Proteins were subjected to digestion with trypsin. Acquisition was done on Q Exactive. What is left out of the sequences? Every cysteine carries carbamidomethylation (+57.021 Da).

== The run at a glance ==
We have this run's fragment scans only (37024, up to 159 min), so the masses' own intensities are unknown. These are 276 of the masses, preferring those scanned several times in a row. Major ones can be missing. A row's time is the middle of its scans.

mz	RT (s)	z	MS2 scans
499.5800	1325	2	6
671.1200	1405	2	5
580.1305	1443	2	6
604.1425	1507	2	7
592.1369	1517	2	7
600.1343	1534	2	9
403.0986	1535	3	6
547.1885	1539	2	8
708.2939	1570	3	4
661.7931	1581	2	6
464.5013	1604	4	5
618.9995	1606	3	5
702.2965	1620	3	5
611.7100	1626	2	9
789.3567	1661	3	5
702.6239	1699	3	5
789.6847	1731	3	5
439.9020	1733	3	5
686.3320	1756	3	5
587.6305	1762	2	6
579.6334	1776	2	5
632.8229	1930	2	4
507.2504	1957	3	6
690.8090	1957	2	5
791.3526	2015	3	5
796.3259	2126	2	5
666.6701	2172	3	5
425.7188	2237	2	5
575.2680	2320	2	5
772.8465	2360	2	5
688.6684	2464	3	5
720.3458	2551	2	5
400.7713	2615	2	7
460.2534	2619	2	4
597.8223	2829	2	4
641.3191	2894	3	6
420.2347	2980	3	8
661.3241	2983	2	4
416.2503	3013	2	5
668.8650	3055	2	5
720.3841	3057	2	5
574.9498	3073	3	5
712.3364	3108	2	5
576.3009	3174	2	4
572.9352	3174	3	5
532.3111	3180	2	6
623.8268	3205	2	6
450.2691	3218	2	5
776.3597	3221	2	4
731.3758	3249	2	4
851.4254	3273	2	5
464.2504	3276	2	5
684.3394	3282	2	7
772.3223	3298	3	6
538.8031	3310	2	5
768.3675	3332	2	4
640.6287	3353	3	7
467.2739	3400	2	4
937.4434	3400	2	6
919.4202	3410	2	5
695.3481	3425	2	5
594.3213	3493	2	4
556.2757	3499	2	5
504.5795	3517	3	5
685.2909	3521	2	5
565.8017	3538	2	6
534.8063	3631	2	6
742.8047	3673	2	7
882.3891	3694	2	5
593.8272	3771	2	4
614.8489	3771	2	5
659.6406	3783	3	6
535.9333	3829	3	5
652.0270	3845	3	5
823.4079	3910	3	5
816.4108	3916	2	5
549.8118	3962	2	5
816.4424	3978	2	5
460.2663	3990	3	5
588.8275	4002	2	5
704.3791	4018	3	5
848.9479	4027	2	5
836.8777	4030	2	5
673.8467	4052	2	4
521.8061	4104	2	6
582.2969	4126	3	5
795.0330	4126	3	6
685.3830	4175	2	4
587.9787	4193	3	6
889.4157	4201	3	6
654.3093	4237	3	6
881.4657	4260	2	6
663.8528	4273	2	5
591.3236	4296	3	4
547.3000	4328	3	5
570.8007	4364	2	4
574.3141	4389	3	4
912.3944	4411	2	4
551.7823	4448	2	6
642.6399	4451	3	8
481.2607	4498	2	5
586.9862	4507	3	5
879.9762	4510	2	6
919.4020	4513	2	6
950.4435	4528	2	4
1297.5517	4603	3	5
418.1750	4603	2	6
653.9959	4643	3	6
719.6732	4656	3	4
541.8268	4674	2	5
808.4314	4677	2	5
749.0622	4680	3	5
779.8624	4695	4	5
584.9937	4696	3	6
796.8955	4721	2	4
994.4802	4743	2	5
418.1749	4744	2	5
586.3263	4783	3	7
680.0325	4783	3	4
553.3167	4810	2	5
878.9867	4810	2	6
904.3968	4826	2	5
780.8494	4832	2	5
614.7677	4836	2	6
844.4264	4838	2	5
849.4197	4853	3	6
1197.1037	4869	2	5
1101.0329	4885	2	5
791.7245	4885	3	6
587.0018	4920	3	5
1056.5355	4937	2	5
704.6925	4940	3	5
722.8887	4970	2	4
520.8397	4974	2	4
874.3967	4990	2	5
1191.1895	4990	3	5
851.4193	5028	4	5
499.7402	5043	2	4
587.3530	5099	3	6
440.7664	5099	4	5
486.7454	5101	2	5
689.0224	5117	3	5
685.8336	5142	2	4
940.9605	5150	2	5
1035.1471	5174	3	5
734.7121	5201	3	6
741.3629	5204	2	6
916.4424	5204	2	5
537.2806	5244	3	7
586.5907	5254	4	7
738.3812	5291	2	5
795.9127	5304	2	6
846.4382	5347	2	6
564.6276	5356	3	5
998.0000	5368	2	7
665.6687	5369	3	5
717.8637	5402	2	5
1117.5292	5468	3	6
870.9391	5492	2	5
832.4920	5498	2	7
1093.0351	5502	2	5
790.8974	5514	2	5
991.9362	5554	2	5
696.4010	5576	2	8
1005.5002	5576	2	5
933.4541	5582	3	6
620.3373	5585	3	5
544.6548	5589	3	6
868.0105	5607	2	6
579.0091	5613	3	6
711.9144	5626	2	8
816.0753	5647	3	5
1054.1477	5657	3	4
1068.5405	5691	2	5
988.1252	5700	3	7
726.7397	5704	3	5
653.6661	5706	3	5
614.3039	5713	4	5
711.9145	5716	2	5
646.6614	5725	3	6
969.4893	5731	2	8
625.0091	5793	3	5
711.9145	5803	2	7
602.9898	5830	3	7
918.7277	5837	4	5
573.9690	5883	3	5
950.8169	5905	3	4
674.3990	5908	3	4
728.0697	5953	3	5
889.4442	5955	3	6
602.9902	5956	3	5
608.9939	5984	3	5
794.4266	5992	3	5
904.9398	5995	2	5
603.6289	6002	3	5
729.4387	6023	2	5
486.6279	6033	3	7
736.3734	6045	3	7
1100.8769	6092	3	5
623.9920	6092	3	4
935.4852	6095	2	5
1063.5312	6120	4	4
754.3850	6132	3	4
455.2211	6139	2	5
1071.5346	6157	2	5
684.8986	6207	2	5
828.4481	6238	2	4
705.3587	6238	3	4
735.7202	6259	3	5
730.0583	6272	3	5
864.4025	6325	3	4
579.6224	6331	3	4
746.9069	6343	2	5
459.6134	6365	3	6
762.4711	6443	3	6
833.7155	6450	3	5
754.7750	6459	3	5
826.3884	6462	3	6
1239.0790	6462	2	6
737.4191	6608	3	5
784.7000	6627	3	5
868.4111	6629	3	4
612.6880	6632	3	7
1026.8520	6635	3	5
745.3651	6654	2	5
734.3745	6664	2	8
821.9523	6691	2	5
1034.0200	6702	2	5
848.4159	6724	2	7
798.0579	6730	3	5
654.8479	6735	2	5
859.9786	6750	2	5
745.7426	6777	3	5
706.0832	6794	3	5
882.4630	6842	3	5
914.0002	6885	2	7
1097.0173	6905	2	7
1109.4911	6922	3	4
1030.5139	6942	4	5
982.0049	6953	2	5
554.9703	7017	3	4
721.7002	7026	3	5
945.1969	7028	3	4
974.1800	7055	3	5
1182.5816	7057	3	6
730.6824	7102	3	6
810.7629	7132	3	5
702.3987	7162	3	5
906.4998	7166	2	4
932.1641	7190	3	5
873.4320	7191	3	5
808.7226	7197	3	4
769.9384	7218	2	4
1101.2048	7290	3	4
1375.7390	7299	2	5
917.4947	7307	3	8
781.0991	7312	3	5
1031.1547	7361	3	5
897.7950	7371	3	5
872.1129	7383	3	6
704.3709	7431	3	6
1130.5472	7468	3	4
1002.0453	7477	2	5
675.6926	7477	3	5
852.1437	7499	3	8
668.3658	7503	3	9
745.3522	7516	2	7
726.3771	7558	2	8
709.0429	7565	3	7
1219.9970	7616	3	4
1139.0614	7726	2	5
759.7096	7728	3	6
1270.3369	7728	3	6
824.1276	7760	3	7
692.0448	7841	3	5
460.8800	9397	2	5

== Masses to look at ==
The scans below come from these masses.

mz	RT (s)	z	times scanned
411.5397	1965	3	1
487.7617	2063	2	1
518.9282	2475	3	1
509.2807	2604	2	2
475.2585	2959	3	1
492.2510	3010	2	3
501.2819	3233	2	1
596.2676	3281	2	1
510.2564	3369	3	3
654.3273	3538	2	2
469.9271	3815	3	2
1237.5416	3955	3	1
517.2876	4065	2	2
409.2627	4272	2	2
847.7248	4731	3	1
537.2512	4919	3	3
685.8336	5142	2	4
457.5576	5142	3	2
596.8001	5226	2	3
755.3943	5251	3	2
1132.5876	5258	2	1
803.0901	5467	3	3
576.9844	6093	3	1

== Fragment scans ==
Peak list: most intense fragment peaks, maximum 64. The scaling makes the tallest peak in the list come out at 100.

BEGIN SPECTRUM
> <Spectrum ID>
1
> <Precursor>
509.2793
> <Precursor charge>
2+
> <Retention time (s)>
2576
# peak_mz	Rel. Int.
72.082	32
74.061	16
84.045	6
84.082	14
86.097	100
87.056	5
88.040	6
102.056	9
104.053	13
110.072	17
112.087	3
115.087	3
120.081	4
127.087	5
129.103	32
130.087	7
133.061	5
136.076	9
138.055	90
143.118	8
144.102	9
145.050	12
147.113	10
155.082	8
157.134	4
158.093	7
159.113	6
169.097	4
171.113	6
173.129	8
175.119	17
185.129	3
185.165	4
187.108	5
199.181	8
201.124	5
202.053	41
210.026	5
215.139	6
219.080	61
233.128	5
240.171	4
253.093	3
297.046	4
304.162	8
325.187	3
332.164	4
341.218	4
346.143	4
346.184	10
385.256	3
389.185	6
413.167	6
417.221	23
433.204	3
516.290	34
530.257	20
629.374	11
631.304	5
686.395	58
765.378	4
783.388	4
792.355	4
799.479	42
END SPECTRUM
ID: AM(ox)IGIVAGGGR
Confidence in the match: secure
Fragment ions: immonium L/I at 86.097, b2 at 219.080, y8 at 686.395, y9 at 799.479, y6 at 516.290, immonium V at 72.082, y5 at 417.221, y1 at 175.119, immonium M at 104.053, y7 at 629.374, y4 at 346.184, b2-CH4SO at 155.082, int(IG-CO) at 143.118, y1-NH3 at 158.093, b4 at 389.185, int(IG) at 171.113, b3 at 332.164, int(GIVA) at 341.218, immonium R-NH3 at 112.087, b4-CH4SO at 325.187

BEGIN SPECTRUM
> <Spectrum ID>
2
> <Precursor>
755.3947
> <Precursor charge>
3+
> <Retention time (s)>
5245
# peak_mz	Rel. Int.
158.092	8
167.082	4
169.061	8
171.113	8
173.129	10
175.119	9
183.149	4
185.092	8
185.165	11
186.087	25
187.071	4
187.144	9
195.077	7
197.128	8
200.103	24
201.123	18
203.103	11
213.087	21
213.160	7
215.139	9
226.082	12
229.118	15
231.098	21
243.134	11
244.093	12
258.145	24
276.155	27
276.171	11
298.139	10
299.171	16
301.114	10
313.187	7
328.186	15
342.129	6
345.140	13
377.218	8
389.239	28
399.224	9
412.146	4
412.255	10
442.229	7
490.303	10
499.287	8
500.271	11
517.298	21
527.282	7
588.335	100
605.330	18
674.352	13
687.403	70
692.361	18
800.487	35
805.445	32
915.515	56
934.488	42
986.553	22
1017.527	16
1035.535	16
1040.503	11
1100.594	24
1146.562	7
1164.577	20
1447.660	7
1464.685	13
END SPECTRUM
ID: KFTIDSLETENADLVAQIEK
Confidence in the match: secure
Fragment ions: y5 at 588.335, y6 at 687.403, y8 at 915.515, b8 at 934.488, y7 at 800.487, b7 at 805.445, y3 at 389.239, y2 at 276.155, int(NA) at 186.087, y2-H2O at 258.145, int(AQ) at 200.103, y10 at 1100.594, y9 at 986.553, int(ET) at 231.098, int(ET-H2O) at 213.087, y4 at 517.298, b10 at 1164.577, b5 at 605.330, int(SL) at 201.123, b6 at 692.361, int(VAQ) at 299.171, b9 at 1035.535, b9-H2O at 1017.527, int(DLV) at 328.186, int(ID) at 229.118, int(TEN) at 345.140, b6-H2O at 674.352, b13 at 1464.685, int(EN-H2O) at 226.082, int(EN) at 244.093, int(ET-CO) at 203.103, b2 at 276.171, y4-NH3 at 500.271, int(LV-CO) at 185.165, int(LE) at 243.134, int(NAD) at 301.114, int(LVAQ) at 412.255, int(SL-CO) at 173.129, b4 at 490.303, int(TI-CO) at 187.144, int(TI) at 215.139, int(ADLV) at 399.224, y4-H2O at 499.287, int(NA-CO) at 158.092, b3 at 377.218, int(TI-H2O) at 197.128, int(VA) at 171.113, int(LV) at 213.160, b10-H2O at 1146.562, int(AQIE) at 442.229, b13-NH3 at 1447.660, int(AQI) at 313.187, int(AD) at 187.071

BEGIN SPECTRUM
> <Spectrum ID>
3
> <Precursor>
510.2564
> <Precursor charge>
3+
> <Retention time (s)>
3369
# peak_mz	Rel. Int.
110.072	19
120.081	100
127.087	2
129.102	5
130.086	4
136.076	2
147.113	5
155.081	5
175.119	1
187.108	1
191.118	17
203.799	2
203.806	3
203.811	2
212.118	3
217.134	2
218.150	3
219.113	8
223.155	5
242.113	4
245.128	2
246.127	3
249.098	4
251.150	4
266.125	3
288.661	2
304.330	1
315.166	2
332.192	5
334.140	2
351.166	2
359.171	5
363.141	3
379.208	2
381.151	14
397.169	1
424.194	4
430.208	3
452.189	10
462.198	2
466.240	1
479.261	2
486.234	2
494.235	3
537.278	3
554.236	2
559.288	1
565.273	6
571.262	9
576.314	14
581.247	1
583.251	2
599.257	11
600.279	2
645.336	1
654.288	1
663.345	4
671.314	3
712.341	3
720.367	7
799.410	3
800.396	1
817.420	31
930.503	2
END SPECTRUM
ID: FADQHIPGSPFNAK
Confidence in the match: secure
Fragment ions: immonium F at 120.081, y8 at 817.420, immonium H at 110.072, a2 at 191.118, y5 at 576.314, int(DQH) at 381.151, b5 at 599.257, int(ADQH) at 452.189, a5 at 571.262, b2 at 219.113, y7 at 720.367, int(PG) at 155.081, y1-H2O at 129.102, y3 at 332.192, int(HI-CO) at 223.155, y1 at 147.113, int(PFN) at 359.171, y6 at 663.345, y1-NH3 at 130.086, int(HI) at 251.150, int(PGS) at 242.113, int(DQHI) at 494.235, y8-H2O at 799.410, int(QH) at 266.125, int(PFNA) at 430.208, y2 at 218.150, b6 at 712.341, y4 at 479.261, b4 at 462.198, int(PF) at 245.128, y9 at 930.503, int(PGSPF) at 486.234, int(QHI) at 379.208, y3-NH3 at 315.166, int(PF-CO) at 217.134, b3 at 334.140, y5++ at 288.661, int(PG-CO) at 127.087, int(PGSPFN) at 600.279, y5-NH3 at 559.288, y8-NH3 at 800.396, y6-H2O at 645.336, b5-H2O at 581.247

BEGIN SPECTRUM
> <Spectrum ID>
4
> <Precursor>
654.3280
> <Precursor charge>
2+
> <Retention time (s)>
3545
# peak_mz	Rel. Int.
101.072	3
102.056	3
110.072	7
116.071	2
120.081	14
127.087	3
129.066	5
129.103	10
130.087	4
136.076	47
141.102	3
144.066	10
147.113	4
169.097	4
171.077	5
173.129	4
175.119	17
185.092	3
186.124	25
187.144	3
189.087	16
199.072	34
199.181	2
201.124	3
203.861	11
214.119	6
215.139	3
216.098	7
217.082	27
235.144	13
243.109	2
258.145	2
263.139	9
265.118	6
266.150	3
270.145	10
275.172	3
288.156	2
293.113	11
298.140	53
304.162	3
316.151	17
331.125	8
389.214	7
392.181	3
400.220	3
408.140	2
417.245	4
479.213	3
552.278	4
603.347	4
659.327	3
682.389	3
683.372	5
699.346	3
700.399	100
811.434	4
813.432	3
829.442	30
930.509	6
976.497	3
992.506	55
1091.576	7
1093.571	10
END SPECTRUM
ID: DTVYEPSVLER
Confidence in the match: secure
Fragment ions: y6 at 700.399, y8 at 992.506, b3-H2O at 298.140, immonium Y at 136.076, b2-H2O at 199.072, y7 at 829.442, b2 at 217.082, y1 at 175.119, b3 at 316.151, a2 at 189.087, int(VY-CO) at 235.144, int(YE) at 293.113, int(VY) at 263.139, y9 at 1091.576, int(YE-CO) at 265.118, y6-NH3 at 683.372, y5 at 603.347, y7-H2O at 811.434, int(TV-CO) at 173.129, y3 at 417.245, y2 at 304.162, b4 at 479.213, immonium E at 102.056, y6-H2O at 682.389, int(PS) at 185.092, int(TV) at 201.124, int(VYE) at 392.181, y3-NH3 at 400.220, a3 at 288.156

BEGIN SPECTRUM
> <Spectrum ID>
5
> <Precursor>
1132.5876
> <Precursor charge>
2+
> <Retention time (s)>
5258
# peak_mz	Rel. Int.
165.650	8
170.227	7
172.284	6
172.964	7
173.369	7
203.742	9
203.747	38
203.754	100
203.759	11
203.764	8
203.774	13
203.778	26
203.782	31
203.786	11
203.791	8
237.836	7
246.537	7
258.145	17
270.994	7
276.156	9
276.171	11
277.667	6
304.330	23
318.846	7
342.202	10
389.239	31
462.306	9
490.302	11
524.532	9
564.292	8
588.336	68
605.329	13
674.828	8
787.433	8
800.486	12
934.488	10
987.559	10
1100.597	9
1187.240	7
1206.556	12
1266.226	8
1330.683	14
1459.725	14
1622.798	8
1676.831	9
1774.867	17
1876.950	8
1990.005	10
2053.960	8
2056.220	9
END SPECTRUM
Same neutral mass as scan 2, in a different charge state and at about the same time. Recurring here: that scan's b4, b5, b8, y2, y3, y5, y7 and y10.
ID: KFTIDSLETENADLVAQIEK
Confidence in the match: secure
Fragment ions: y5 at 588.336, y3 at 389.239, y16 at 1774.867, y2-H2O at 258.145, y12 at 1330.683, y13 at 1459.725, b5 at 605.329, y7 at 800.486, b4 at 490.302, b2 at 276.171, b8 at 934.488, y10 at 1100.597, a4 at 462.306, b15 at 1676.831, y2 at 276.156, b7-H2O at 787.433

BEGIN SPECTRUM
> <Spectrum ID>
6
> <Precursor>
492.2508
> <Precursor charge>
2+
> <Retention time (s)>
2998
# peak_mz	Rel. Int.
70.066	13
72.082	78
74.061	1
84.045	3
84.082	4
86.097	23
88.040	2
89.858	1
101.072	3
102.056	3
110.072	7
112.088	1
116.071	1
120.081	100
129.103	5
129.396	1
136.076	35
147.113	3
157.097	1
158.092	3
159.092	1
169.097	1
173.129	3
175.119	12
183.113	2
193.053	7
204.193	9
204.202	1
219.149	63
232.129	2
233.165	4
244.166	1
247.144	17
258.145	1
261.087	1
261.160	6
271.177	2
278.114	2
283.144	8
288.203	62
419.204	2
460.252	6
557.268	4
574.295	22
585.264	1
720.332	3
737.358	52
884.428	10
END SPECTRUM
ID: VFYNGDLR
Confidence in the match: secure
Fragment ions: immonium F at 120.081, immonium V at 72.082, a2 at 219.149, y2 at 288.203, y6 at 737.358, immonium Y at 136.076, immonium L/I at 86.097, y5 at 574.295, b2 at 247.144, y1 at 175.119, y7 at 884.428, y4 at 460.252, y5-NH3 at 557.268, y6-NH3 at 720.332, y1-NH3 at 158.092, y2-NH3 at 271.177, immonium D at 88.040, int(YN) at 278.114, immonium R-NH3 at 112.088

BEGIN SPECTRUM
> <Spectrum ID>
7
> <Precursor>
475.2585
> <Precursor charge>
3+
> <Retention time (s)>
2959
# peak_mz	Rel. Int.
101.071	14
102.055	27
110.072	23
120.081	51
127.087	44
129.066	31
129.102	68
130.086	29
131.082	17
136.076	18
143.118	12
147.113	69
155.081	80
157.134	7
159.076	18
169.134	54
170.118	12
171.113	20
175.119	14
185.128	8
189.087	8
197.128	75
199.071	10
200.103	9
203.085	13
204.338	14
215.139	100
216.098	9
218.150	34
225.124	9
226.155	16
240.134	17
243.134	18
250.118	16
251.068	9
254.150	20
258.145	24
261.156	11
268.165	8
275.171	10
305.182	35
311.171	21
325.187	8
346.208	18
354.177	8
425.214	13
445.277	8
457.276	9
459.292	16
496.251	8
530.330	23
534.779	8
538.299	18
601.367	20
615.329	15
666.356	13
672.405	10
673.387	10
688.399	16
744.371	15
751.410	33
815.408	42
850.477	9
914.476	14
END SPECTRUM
ID: EIIGPVAEHM(ox)LAK
Confidence in the match: secure
Fragment ions: a2 at 215.139, y1 at 147.113, y1-H2O at 129.102, y7 at 815.408, y2 at 218.150, y7-CH4SO at 751.410, y1-NH3 at 130.086, a1 at 102.055, immonium H at 110.072, int(GPV) at 254.150, b2 at 243.134, y6 at 744.371, y5 at 615.329, y8 at 914.476, b2-H2O at 225.124, y8-CH4SO at 850.477, int(IGP) at 268.165, int(GPVA) at 325.187, y10++ at 534.779

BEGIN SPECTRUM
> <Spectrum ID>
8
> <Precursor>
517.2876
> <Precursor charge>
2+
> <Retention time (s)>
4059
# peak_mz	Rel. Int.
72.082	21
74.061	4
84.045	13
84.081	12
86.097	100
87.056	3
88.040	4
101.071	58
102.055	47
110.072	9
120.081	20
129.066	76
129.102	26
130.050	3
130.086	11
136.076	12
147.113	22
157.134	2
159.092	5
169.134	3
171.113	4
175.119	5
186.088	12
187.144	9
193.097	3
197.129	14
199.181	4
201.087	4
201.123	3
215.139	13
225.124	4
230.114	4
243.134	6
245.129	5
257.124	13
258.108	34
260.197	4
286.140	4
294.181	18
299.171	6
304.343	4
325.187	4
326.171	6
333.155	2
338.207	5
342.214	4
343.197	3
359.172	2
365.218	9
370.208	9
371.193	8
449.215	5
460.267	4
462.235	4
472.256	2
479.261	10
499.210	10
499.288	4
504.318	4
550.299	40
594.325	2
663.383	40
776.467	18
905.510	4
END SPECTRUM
ID: GAELLANAFK
Confidence in the match: secure
Fragment ions: immonium L/I at 86.097, b2 at 129.066, a2 at 101.071, immonium E at 102.055, y6 at 663.383, y5 at 550.299, b3 at 258.108, y1-H2O at 129.102, y1 at 147.113, immonium F at 120.081, y2 at 294.181, y7 at 776.467, int(ANA) at 257.124, int(EL-CO) at 215.139, immonium E-H2O at 84.045, immonium K-NH3 at 84.081, int(AN) at 186.088, y1-NH3 at 130.086, y4 at 479.261, int(LANA) at 370.208, y3 at 365.218, b4 at 371.193, int(LAN) at 299.171, int(EL) at 243.134, int(EL-H2O) at 225.124, a3 at 230.114, y8 at 905.510, y4-NH3 at 462.235, int(AE) at 201.087, a4 at 343.197, immonium N at 87.056, int(NAF) at 333.155

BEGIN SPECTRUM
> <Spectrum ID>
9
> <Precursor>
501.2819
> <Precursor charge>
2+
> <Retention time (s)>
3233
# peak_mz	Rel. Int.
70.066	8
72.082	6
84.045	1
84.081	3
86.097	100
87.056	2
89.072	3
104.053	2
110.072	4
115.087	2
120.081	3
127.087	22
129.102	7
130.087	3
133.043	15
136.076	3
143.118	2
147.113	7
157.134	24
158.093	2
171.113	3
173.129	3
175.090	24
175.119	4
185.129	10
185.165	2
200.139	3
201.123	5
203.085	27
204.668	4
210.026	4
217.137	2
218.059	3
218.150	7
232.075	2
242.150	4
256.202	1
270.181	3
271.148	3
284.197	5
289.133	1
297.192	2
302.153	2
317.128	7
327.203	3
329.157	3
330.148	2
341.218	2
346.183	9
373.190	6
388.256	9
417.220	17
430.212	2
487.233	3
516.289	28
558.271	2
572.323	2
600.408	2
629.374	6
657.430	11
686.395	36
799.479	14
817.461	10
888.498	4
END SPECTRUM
Against scan 1, this peptide measures about 15.99 Da lighter. The peaks in common include scan 1's y1, y4, y5, y6, y7, y8 and y9. Moved by the same mass: that scan's b2 to 203.085, b4 to 373.190.
ID: AMIGIVAGGGR
Confidence in the match: secure
Fragment ions: immonium L/I at 86.097, y8 at 686.395, y6 at 516.289, b2 at 203.085, a2 at 175.090, y5 at 417.220, y9 at 799.479, y4 at 346.183, y7 at 629.374, immonium V at 72.082, b4 at 373.190, int(IGI) at 284.197, y1 at 175.119, int(GIV) at 270.181, int(IG) at 171.113, y4-NH3 at 329.157, immonium M at 104.053, int(GIVA) at 341.218, y1-NH3 at 158.093, int(MIG) at 302.153, int(IG-CO) at 143.118

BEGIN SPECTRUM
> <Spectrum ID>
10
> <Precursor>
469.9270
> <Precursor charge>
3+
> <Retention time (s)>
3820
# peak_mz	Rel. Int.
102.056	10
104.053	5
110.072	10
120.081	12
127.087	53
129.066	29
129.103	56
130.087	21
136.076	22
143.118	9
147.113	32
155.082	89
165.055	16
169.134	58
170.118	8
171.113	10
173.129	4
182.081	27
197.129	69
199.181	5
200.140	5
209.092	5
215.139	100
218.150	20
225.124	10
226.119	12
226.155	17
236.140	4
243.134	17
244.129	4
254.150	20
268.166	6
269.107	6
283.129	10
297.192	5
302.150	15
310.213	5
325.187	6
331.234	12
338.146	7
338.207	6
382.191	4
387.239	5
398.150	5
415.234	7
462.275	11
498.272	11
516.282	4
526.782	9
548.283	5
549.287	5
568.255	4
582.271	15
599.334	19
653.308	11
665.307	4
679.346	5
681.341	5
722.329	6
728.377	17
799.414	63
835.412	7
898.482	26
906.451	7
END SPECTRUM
Relative to scan 7, this peptide measures about 15.99 Da lighter. Shared peaks include scan 7's b2, y1 and y2. Moved by the same mass, divided by the ion's charge: scan 7's y5 to 599.334, y6 to 728.377, y7 to 799.414, y8 to 898.482, y10++ to 526.782.
ID: EIIGPVAEHMLAK
Confidence in the match: secure
Fragment ions: a2 at 215.139, y7 at 799.414, y1-H2O at 129.103, y1 at 147.113, y8 at 898.482, y1-NH3 at 130.087, int(GPV) at 254.150, y2 at 218.150, y5 at 599.334, b2 at 243.134, y6 at 728.377, y3 at 331.234, y4 at 462.275, y9++ at 498.272, a1 at 102.056, b2-H2O at 225.124, immonium H at 110.072, y10++ at 526.782, int(AEH) at 338.146, int(IGP) at 268.166, int(GPVA) at 325.187, b3-H2O at 338.207, int(EHM) at 398.150, immonium M at 104.053, y2-H2O at 200.140, int(HML) at 382.191, int(PVAEHM) at 665.307

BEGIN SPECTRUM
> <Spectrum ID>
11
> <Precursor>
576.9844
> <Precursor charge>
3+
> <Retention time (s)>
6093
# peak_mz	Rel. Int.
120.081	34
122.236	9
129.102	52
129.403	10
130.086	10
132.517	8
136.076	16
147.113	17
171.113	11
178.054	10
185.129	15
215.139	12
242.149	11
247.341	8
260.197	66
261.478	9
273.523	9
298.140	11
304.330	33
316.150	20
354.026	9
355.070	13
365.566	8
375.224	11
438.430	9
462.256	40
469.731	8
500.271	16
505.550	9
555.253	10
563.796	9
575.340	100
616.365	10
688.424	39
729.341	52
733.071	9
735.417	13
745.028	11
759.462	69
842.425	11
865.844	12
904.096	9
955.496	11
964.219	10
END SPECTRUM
ID: DNKIEELQAILSDLK
Confidence in the match: secure
Fragment ions: y5 at 575.340, y7 at 759.462, y2 at 260.197, b6 at 729.341, y1-H2O at 129.102, y4 at 462.256, y6 at 688.424, int(LSD) at 316.150, y1 at 147.113, int(KIEE) at 500.271, int(AI) at 185.129, y3 at 375.224, b7 at 842.425, int(LSD-H2O) at 298.140, int(LQ) at 242.149, y1-NH3 at 130.086

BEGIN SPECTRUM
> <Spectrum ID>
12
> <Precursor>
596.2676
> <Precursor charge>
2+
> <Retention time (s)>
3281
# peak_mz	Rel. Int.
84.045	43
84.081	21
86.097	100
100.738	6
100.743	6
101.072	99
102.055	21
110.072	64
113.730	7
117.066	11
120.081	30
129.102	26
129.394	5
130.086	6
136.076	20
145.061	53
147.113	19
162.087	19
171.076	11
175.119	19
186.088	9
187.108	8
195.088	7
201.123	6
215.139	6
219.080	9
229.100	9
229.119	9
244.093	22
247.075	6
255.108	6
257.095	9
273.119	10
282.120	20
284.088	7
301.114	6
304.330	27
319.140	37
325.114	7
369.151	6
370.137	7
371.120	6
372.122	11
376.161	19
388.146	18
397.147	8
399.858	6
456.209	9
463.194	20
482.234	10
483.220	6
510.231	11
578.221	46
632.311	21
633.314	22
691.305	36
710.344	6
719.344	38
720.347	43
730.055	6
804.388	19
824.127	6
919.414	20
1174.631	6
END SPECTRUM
ID: SGQDLLDSGHY
Confidence in the match: secure
Fragment ions: immonium L/I at 86.097, immonium Q at 101.072, immonium H at 110.072, b2 at 145.061, y5 at 578.221, immonium Q-NH3 at 84.045, y2 at 319.140, y6 at 691.305, int(QD) at 244.093, y8 at 919.414, immonium Y at 136.076, y4 at 463.194, int(SGH) at 282.120, y3 at 376.161, y7 at 804.388, b4 at 388.146, a2 at 117.066, b3 at 273.119, int(DL) at 229.119, int(GQ) at 186.088, int(DSGH) at 397.147, int(GH) at 195.088, b4-H2O at 370.137, int(DL-CO) at 201.123, b4-NH3 at 371.120, int(GQD) at 301.114, b3-H2O at 255.108, b5-H2O at 483.220

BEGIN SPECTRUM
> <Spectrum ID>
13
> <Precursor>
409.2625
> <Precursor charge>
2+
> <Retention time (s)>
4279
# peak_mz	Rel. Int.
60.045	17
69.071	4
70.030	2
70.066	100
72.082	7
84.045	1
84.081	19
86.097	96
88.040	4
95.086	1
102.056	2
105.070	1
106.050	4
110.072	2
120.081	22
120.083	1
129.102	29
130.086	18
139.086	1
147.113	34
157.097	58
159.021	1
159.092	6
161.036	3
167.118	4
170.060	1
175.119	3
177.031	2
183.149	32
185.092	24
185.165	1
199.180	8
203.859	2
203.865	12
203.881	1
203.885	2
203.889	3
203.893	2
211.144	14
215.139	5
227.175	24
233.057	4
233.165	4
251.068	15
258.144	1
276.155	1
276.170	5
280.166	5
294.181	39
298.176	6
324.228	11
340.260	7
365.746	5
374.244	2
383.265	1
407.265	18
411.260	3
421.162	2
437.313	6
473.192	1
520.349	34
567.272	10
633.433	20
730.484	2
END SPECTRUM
ID: SPILLFK
Confidence in the match: secure
Fragment ions: immonium P at 70.066, immonium L/I at 86.097, a2 at 157.097, y2 at 294.181, y1 at 147.113, y4 at 520.349, int(PI-CO) at 183.149, y1-H2O at 129.102, b2 at 185.092, int(IL) at 227.175, immonium F at 120.081, y5 at 633.433, immonium K-NH3 at 84.081, y3 at 407.265, y1-NH3 at 130.086, a1 at 60.045, int(PI) at 211.144, int(PIL) at 324.228, int(IL-CO) at 199.180, int(ILL) at 340.260, b3 at 298.176, int(PILL) at 437.313, b3-H2O at 280.166, y6++ at 365.746, y2-H2O at 276.170, b4 at 411.260, y6 at 730.484, int(LLF) at 374.244, a4 at 383.265

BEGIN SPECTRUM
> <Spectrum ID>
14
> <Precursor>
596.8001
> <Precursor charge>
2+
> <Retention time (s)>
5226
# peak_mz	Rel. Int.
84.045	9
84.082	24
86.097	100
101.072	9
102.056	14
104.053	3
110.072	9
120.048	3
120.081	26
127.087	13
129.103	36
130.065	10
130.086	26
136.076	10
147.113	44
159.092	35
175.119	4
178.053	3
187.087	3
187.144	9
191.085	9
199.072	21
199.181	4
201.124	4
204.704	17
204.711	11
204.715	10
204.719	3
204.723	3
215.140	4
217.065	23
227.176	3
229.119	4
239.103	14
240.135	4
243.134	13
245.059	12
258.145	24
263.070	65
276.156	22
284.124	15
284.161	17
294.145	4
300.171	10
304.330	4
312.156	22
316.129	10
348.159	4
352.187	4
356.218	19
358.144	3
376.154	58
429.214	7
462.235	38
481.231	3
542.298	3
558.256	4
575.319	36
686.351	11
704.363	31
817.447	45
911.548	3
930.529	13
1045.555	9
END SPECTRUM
ID: M(ox)DLLELWEK
Confidence in the match: secure
Fragment ions: immonium L/I at 86.097, b2 at 263.070, b3 at 376.154, y6 at 817.447, y1 at 147.113, y3 at 462.235, y1-H2O at 129.103, y4 at 575.319, immonium W at 159.092, y5 at 704.363, y1-NH3 at 130.086, y2-H2O at 258.145, immonium K-NH3 at 84.082, y2 at 276.156, b3-CH4SO at 312.156, b2-CH4SO at 199.072, int(LLE) at 356.218, immonium E at 102.056, y7 at 930.529, int(LE) at 243.134, b2-H2O at 245.059, y5-H2O at 686.351, int(LW) at 300.171, int(WE) at 316.129, y8 at 1045.555, immonium E-H2O at 84.045, int(ELW) at 429.214, int(LE-CO) at 215.140, int(LL-CO) at 199.181, int(ELWE) at 558.256, int(DL) at 229.119, int(DL-CO) at 201.124, a3 at 348.159, int(LELW) at 542.298, b3-H2O at 358.144, immonium M at 104.053, int(LL) at 227.176, a1 at 120.048

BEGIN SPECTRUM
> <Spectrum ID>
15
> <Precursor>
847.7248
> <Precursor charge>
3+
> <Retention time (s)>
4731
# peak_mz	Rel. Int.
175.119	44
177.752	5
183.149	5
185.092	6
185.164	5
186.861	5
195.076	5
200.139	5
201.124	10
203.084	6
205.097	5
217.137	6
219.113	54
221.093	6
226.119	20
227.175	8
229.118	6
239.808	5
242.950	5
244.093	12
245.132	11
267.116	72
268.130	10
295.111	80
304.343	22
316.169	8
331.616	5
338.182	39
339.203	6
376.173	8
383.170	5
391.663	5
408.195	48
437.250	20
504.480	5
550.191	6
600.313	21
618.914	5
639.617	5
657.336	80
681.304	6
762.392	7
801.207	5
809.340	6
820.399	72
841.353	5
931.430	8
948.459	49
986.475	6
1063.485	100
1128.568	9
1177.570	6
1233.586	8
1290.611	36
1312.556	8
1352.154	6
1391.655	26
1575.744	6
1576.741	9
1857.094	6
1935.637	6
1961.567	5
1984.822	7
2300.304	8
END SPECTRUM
ID: YMLMAAGNNPSTGGIDQYGYVYR
Confidence in the match: secure
Fragment ions: b2 at 295.111, y5 at 657.336, a2 at 267.116, y6 at 820.399, y7 at 948.459, b3 at 408.195, y1 at 175.119, y2 at 338.182, y11 at 1290.611, y12 at 1391.655, y4 at 600.313, y3 at 437.250, int(DQ) at 244.093, int(ML) at 245.132, int(ID-CO) at 201.124, y14 M+1 at 1576.741, y10 at 1233.586, int(MLM) at 376.173, y7-NH3 at 931.430, int(LMA) at 316.169, int(ML-CO) at 217.137, b6 at 681.304, int(YG) at 221.093, y14 at 1575.744, int(ID) at 229.118, int(PS) at 185.092, int(MA) at 203.084, int(GNNP) at 383.170

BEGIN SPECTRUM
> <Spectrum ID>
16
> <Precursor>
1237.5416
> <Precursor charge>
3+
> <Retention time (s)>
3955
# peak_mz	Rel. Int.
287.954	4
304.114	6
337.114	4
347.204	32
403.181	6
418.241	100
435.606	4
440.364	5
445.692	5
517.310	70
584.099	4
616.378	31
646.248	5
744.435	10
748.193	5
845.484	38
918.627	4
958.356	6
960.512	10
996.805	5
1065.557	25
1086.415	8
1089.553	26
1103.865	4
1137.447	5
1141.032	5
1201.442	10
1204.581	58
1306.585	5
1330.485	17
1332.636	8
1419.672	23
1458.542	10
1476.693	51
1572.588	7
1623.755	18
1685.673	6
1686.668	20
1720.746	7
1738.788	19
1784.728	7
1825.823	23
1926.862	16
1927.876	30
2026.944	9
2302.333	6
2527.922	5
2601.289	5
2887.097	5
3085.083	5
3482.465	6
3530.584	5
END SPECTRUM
ID: M(ox)TDLDHNDQDEQNIVTSDFGSQDEDTQVVATAR
Confidence in the match: secure
Fragment ions: y4 at 418.241, y5 at 517.310, y11 at 1204.581, y14 at 1476.693, y8 at 845.484, y3 at 347.204, y6 at 616.378, y18 M+1 at 1927.876, y10 at 1089.553, y13 at 1419.672, y17 at 1825.823, y16 at 1738.788, y15 at 1623.755, b11 at 1330.485, y18 at 1926.862, y7 at 744.435, y9 at 960.512, b10 at 1201.442, b12 at 1458.542, y12 at 1332.636, b9 at 1086.415, b13 at 1572.588, b15-CH4SO at 1720.746, b15 at 1784.728, int(TSD) at 304.114, b14 at 1685.673, b8 at 958.356, int(VTSD) at 403.181, b10-CH4SO at 1137.447

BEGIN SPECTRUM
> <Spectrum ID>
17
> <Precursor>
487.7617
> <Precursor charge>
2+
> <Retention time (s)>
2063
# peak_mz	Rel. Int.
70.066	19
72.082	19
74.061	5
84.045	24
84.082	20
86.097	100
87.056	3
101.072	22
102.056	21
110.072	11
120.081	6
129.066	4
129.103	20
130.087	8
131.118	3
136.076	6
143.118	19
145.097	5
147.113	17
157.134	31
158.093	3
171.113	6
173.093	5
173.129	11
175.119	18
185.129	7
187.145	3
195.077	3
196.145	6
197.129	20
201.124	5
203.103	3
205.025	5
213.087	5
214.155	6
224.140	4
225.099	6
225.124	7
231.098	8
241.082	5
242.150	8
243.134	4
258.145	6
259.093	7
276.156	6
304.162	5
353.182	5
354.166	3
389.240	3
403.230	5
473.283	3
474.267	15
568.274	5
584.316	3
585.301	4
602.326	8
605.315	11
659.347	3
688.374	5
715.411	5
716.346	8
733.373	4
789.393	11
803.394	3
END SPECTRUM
ID: QLQSELEK
Confidence in the match: probable
Fragment ions: immonium L/I at 86.097, immonium E-H2O at 84.045, a1 at 101.072, immonium E at 102.056, y1-H2O at 129.103, immonium K-NH3 at 84.082, y1 at 147.113, y5 at 605.315, b2 at 242.150, y6-NH3 at 716.346, y1-NH3 at 130.087, b2-NH3 at 225.124, y2-H2O at 258.145, a2 at 214.155, y2 at 276.156, b3-NH3 at 353.182, b5-H2O at 568.274, b2-H2O at 224.140, y6 at 733.373, y3 at 389.240

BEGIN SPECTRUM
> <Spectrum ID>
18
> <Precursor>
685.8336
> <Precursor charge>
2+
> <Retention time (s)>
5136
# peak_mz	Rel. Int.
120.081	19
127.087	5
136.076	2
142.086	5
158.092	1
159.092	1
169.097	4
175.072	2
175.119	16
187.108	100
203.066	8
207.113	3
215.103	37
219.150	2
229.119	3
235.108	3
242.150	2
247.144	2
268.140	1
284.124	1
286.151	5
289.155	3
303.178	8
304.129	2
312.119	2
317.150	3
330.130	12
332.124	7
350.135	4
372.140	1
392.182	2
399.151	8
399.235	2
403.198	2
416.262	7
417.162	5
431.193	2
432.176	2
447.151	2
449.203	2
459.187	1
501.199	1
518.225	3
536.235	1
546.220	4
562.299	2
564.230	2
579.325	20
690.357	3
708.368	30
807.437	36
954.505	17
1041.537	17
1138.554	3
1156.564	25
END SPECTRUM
ID: DVDSFVEYLQR
Confidence in the match: secure
Fragment ions: a2 at 187.108, b2 at 215.103, y6 at 807.437, y5 at 708.368, y9 at 1156.564, y4 at 579.325, immonium F at 120.081, y7 at 954.505, y8 at 1041.537, y1 at 175.119, b3 at 330.130, int(DS) at 203.066, y2 at 303.178, b4-H2O at 399.151, int(DSF-H2O) at 332.124, y3 at 416.262, y2-NH3 at 286.151, b4 at 417.162, int(DSF) at 350.135, b5-H2O at 546.220, y9-H2O at 1138.554, int(SF) at 235.108, int(SF-CO) at 207.113, y5-H2O at 690.357, int(VE) at 229.119, int(FV-CO) at 219.150, int(DS-CO) at 175.072, b5 at 564.230, b3-H2O at 312.119, int(VDSF) at 449.203, int(LQ) at 242.150, y3-NH3 at 399.235, immonium Y at 136.076, int(FV) at 247.144, y4-NH3 at 562.299, int(VEY) at 392.182, y1-NH3 at 158.092, a5 at 536.235

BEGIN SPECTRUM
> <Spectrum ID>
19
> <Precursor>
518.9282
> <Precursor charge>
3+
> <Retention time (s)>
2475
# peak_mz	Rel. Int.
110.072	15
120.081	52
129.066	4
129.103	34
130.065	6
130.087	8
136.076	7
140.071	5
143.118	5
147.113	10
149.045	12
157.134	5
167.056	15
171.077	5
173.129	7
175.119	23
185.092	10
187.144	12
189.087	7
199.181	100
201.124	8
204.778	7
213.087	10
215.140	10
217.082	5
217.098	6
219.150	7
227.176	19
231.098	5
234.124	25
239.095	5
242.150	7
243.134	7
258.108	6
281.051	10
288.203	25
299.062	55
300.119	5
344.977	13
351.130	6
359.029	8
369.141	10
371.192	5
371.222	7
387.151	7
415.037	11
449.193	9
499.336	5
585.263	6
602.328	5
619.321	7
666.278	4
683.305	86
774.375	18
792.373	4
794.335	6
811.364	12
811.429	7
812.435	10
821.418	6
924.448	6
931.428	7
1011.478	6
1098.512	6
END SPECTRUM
ID: LIETSSLQPHCNR
Confidence in the match: secure
Fragment ions: a2 at 199.181, y5 at 683.305, y1 at 175.119, b2 at 227.176, immonium H at 110.072, y6 at 811.364, y3 at 449.193, y6-NH3 at 794.335, y9 at 1098.512, y8 at 1011.478, y7 at 924.448, y5-NH3 at 666.278

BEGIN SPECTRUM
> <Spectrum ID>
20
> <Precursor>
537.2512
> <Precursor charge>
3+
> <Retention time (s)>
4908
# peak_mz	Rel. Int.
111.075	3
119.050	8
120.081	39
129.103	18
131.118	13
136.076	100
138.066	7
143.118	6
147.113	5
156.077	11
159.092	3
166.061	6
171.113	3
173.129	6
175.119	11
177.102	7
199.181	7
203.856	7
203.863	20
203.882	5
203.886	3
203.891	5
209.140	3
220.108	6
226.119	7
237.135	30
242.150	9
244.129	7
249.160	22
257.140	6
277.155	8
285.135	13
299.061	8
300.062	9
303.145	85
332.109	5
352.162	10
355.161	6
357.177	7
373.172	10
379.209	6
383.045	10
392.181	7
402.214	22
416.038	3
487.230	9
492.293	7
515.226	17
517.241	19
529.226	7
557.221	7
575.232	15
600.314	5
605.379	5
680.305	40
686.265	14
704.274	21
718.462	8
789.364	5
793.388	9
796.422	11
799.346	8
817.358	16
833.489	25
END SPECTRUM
ID: DKESDELLYDVHF
Confidence in the match: secure
Fragment ions: immonium Y at 136.076, y2 at 303.145, y5 at 680.305, immonium F at 120.081, int(VH) at 237.135, y3 at 402.214, int(LY-CO) at 249.160, b6 at 704.274, y4 at 517.241, int(YDVH) at 515.226, b7 at 817.358, b5 at 575.232, b6-H2O at 686.265, y2-H2O at 285.135, int(DVH) at 352.162, b3 at 373.172, y6 at 793.388, b7-H2O at 799.346, int(LY) at 277.155, b2-H2O at 226.119, int(LYD) at 392.181, b5-H2O at 557.221, b2 at 244.129, b3-H2O at 355.161, a7 at 789.364, int(ESD) at 332.109, int(VH-CO) at 209.140

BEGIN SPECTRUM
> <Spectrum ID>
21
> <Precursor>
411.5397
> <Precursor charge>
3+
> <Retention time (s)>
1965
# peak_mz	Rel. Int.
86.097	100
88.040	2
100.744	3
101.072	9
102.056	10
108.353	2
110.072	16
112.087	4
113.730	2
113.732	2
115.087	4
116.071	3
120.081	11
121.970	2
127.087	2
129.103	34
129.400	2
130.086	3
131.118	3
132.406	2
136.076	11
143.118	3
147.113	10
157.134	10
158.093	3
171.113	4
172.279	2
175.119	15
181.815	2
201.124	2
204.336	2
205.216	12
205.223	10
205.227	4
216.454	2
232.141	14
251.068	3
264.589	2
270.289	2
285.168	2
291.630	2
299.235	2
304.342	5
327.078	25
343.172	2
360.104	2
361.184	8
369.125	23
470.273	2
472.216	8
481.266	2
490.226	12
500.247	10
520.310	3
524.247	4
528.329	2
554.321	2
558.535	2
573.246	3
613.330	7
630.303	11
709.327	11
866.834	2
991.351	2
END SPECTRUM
ID: no confident match

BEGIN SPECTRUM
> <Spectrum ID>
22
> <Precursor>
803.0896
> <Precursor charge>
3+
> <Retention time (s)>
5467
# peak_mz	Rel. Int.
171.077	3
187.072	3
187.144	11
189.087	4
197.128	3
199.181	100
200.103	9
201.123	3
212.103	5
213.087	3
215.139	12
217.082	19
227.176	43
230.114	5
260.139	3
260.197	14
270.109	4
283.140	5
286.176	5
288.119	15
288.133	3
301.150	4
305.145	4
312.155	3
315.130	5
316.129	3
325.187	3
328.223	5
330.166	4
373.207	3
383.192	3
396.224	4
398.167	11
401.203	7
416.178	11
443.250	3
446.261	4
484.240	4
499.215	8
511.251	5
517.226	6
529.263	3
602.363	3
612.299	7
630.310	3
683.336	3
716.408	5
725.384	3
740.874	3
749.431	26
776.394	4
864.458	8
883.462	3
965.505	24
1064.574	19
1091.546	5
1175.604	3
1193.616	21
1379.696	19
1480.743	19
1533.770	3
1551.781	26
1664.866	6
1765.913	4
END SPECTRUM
ID: LLTDAQTIATWN(deam)VTDFRAELK
Confidence in the match: probable
Fragment ions: a2 at 199.181, b2 at 227.176, y13 at 1551.781, y10 at 1193.616, int(TD) at 217.082, y11 at 1379.696, y12 at 1480.743, int(TDA) at 288.119, y2 at 260.197, int(LT) at 215.139, int(TDAQ) at 416.178, int(LT-CO) at 187.144, int(AQ) at 200.103, int(LTDA) at 401.203, y14 at 1664.866, int(DAQ) at 315.130, int(QT-H2O) at 212.103, int(AQT-H2O) at 283.140, b3 at 328.223, int(QT) at 230.114, int(TIA) at 286.176, int(TD-CO) at 189.087, int(AQT) at 301.150, y15 at 1765.913, int(TDA-H2O) at 270.109, y13++ at 776.394, int(LTD) at 330.166, int(LTD-H2O) at 312.155, int(DA) at 187.072, y15++ at 883.462, int(LT-H2O) at 197.128, int(VT) at 201.123, y10-H2O at 1175.604, int(TW) at 288.133, int(TW-CO) at 260.139, b7-H2O at 725.384, y13-H2O at 1533.770, b4 at 443.250, y12++ at 740.874

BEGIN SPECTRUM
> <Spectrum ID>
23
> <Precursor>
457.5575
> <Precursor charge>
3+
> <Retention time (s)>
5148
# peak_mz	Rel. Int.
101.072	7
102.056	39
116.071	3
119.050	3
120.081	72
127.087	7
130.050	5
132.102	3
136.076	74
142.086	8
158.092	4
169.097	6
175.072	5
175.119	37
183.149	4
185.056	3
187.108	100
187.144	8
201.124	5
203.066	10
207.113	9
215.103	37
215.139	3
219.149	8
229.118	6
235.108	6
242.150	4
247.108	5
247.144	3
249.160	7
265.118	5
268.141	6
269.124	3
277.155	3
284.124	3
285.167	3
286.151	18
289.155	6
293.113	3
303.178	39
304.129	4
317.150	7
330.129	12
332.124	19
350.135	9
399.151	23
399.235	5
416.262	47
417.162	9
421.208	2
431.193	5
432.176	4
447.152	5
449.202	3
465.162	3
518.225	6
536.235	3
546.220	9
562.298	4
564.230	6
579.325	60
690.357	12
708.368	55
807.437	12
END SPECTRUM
Same neutral mass as scan 18, in a different charge state and at about the same time. The peaks in common include scan 18's b4, b5, y1, y2, y3, y4, y5 and y6.
ID: DVDSFVEYLQR
Confidence in the match: secure
Fragment ions: a2 at 187.108, immonium Y at 136.076, immonium F at 120.081, y4 at 579.325, y5 at 708.368, y3 at 416.262, immonium E at 102.056, y2 at 303.178, b2 at 215.103, y1 at 175.119, b4-H2O at 399.151, int(DSF-H2O) at 332.124, y2-NH3 at 286.151, b3 at 330.129, y5-H2O at 690.357, y6 at 807.437, int(DS) at 203.066, int(SF-CO) at 207.113, b4 at 417.162, b5-H2O at 546.220, int(DSF) at 350.135, int(FV-CO) at 219.149, immonium Q at 101.072, int(YL-CO) at 249.160, b5 at 564.230, int(VE) at 229.118, int(SF) at 235.108, int(DS-CO) at 175.072, y3-NH3 at 399.235, int(EY-CO) at 265.118, int(VE-CO) at 201.124, int(LQ) at 242.150, y1-NH3 at 158.092, y4-NH3 at 562.298, a5 at 536.235, int(FV) at 247.144, int(DS-H2O) at 185.056, int(EY) at 293.113, y2-H2O at 285.167, int(VDSF) at 449.202, int(YL) at 277.155

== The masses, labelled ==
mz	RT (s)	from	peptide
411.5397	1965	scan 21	unknown
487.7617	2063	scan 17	QLQSELEK
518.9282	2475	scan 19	LIETSSLQPHCNR
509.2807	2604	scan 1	AM(ox)IGIVAGGGR
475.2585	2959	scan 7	EIIGPVAEHM(ox)LAK
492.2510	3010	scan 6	VFYNGDLR
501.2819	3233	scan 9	AMIGIVAGGGR
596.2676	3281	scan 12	SGQDLLDSGHY
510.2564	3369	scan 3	FADQHIPGSPFNAK
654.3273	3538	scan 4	DTVYEPSVLER
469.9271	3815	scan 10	EIIGPVAEHMLAK
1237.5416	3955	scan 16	M(ox)TDLDHNDQDEQNIVTSDFGSQDEDTQVVATAR
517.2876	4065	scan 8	GAELLANAFK
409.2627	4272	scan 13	SPILLFK
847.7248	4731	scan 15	YMLMAAGNNPSTGGIDQYGYVYR
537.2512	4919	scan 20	DKESDELLYDVHF
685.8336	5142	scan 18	DVDSFVEYLQR
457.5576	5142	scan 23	DVDSFVEYLQR
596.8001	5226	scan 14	M(ox)DLLELWEK
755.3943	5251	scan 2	KFTIDSLETENADLVAQIEK
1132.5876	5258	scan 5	KFTIDSLETENADLVAQIEK
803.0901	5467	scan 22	LLTDAQTIATWN(deam)VTDFRAELK
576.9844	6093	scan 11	DNKIEELQAILSDLK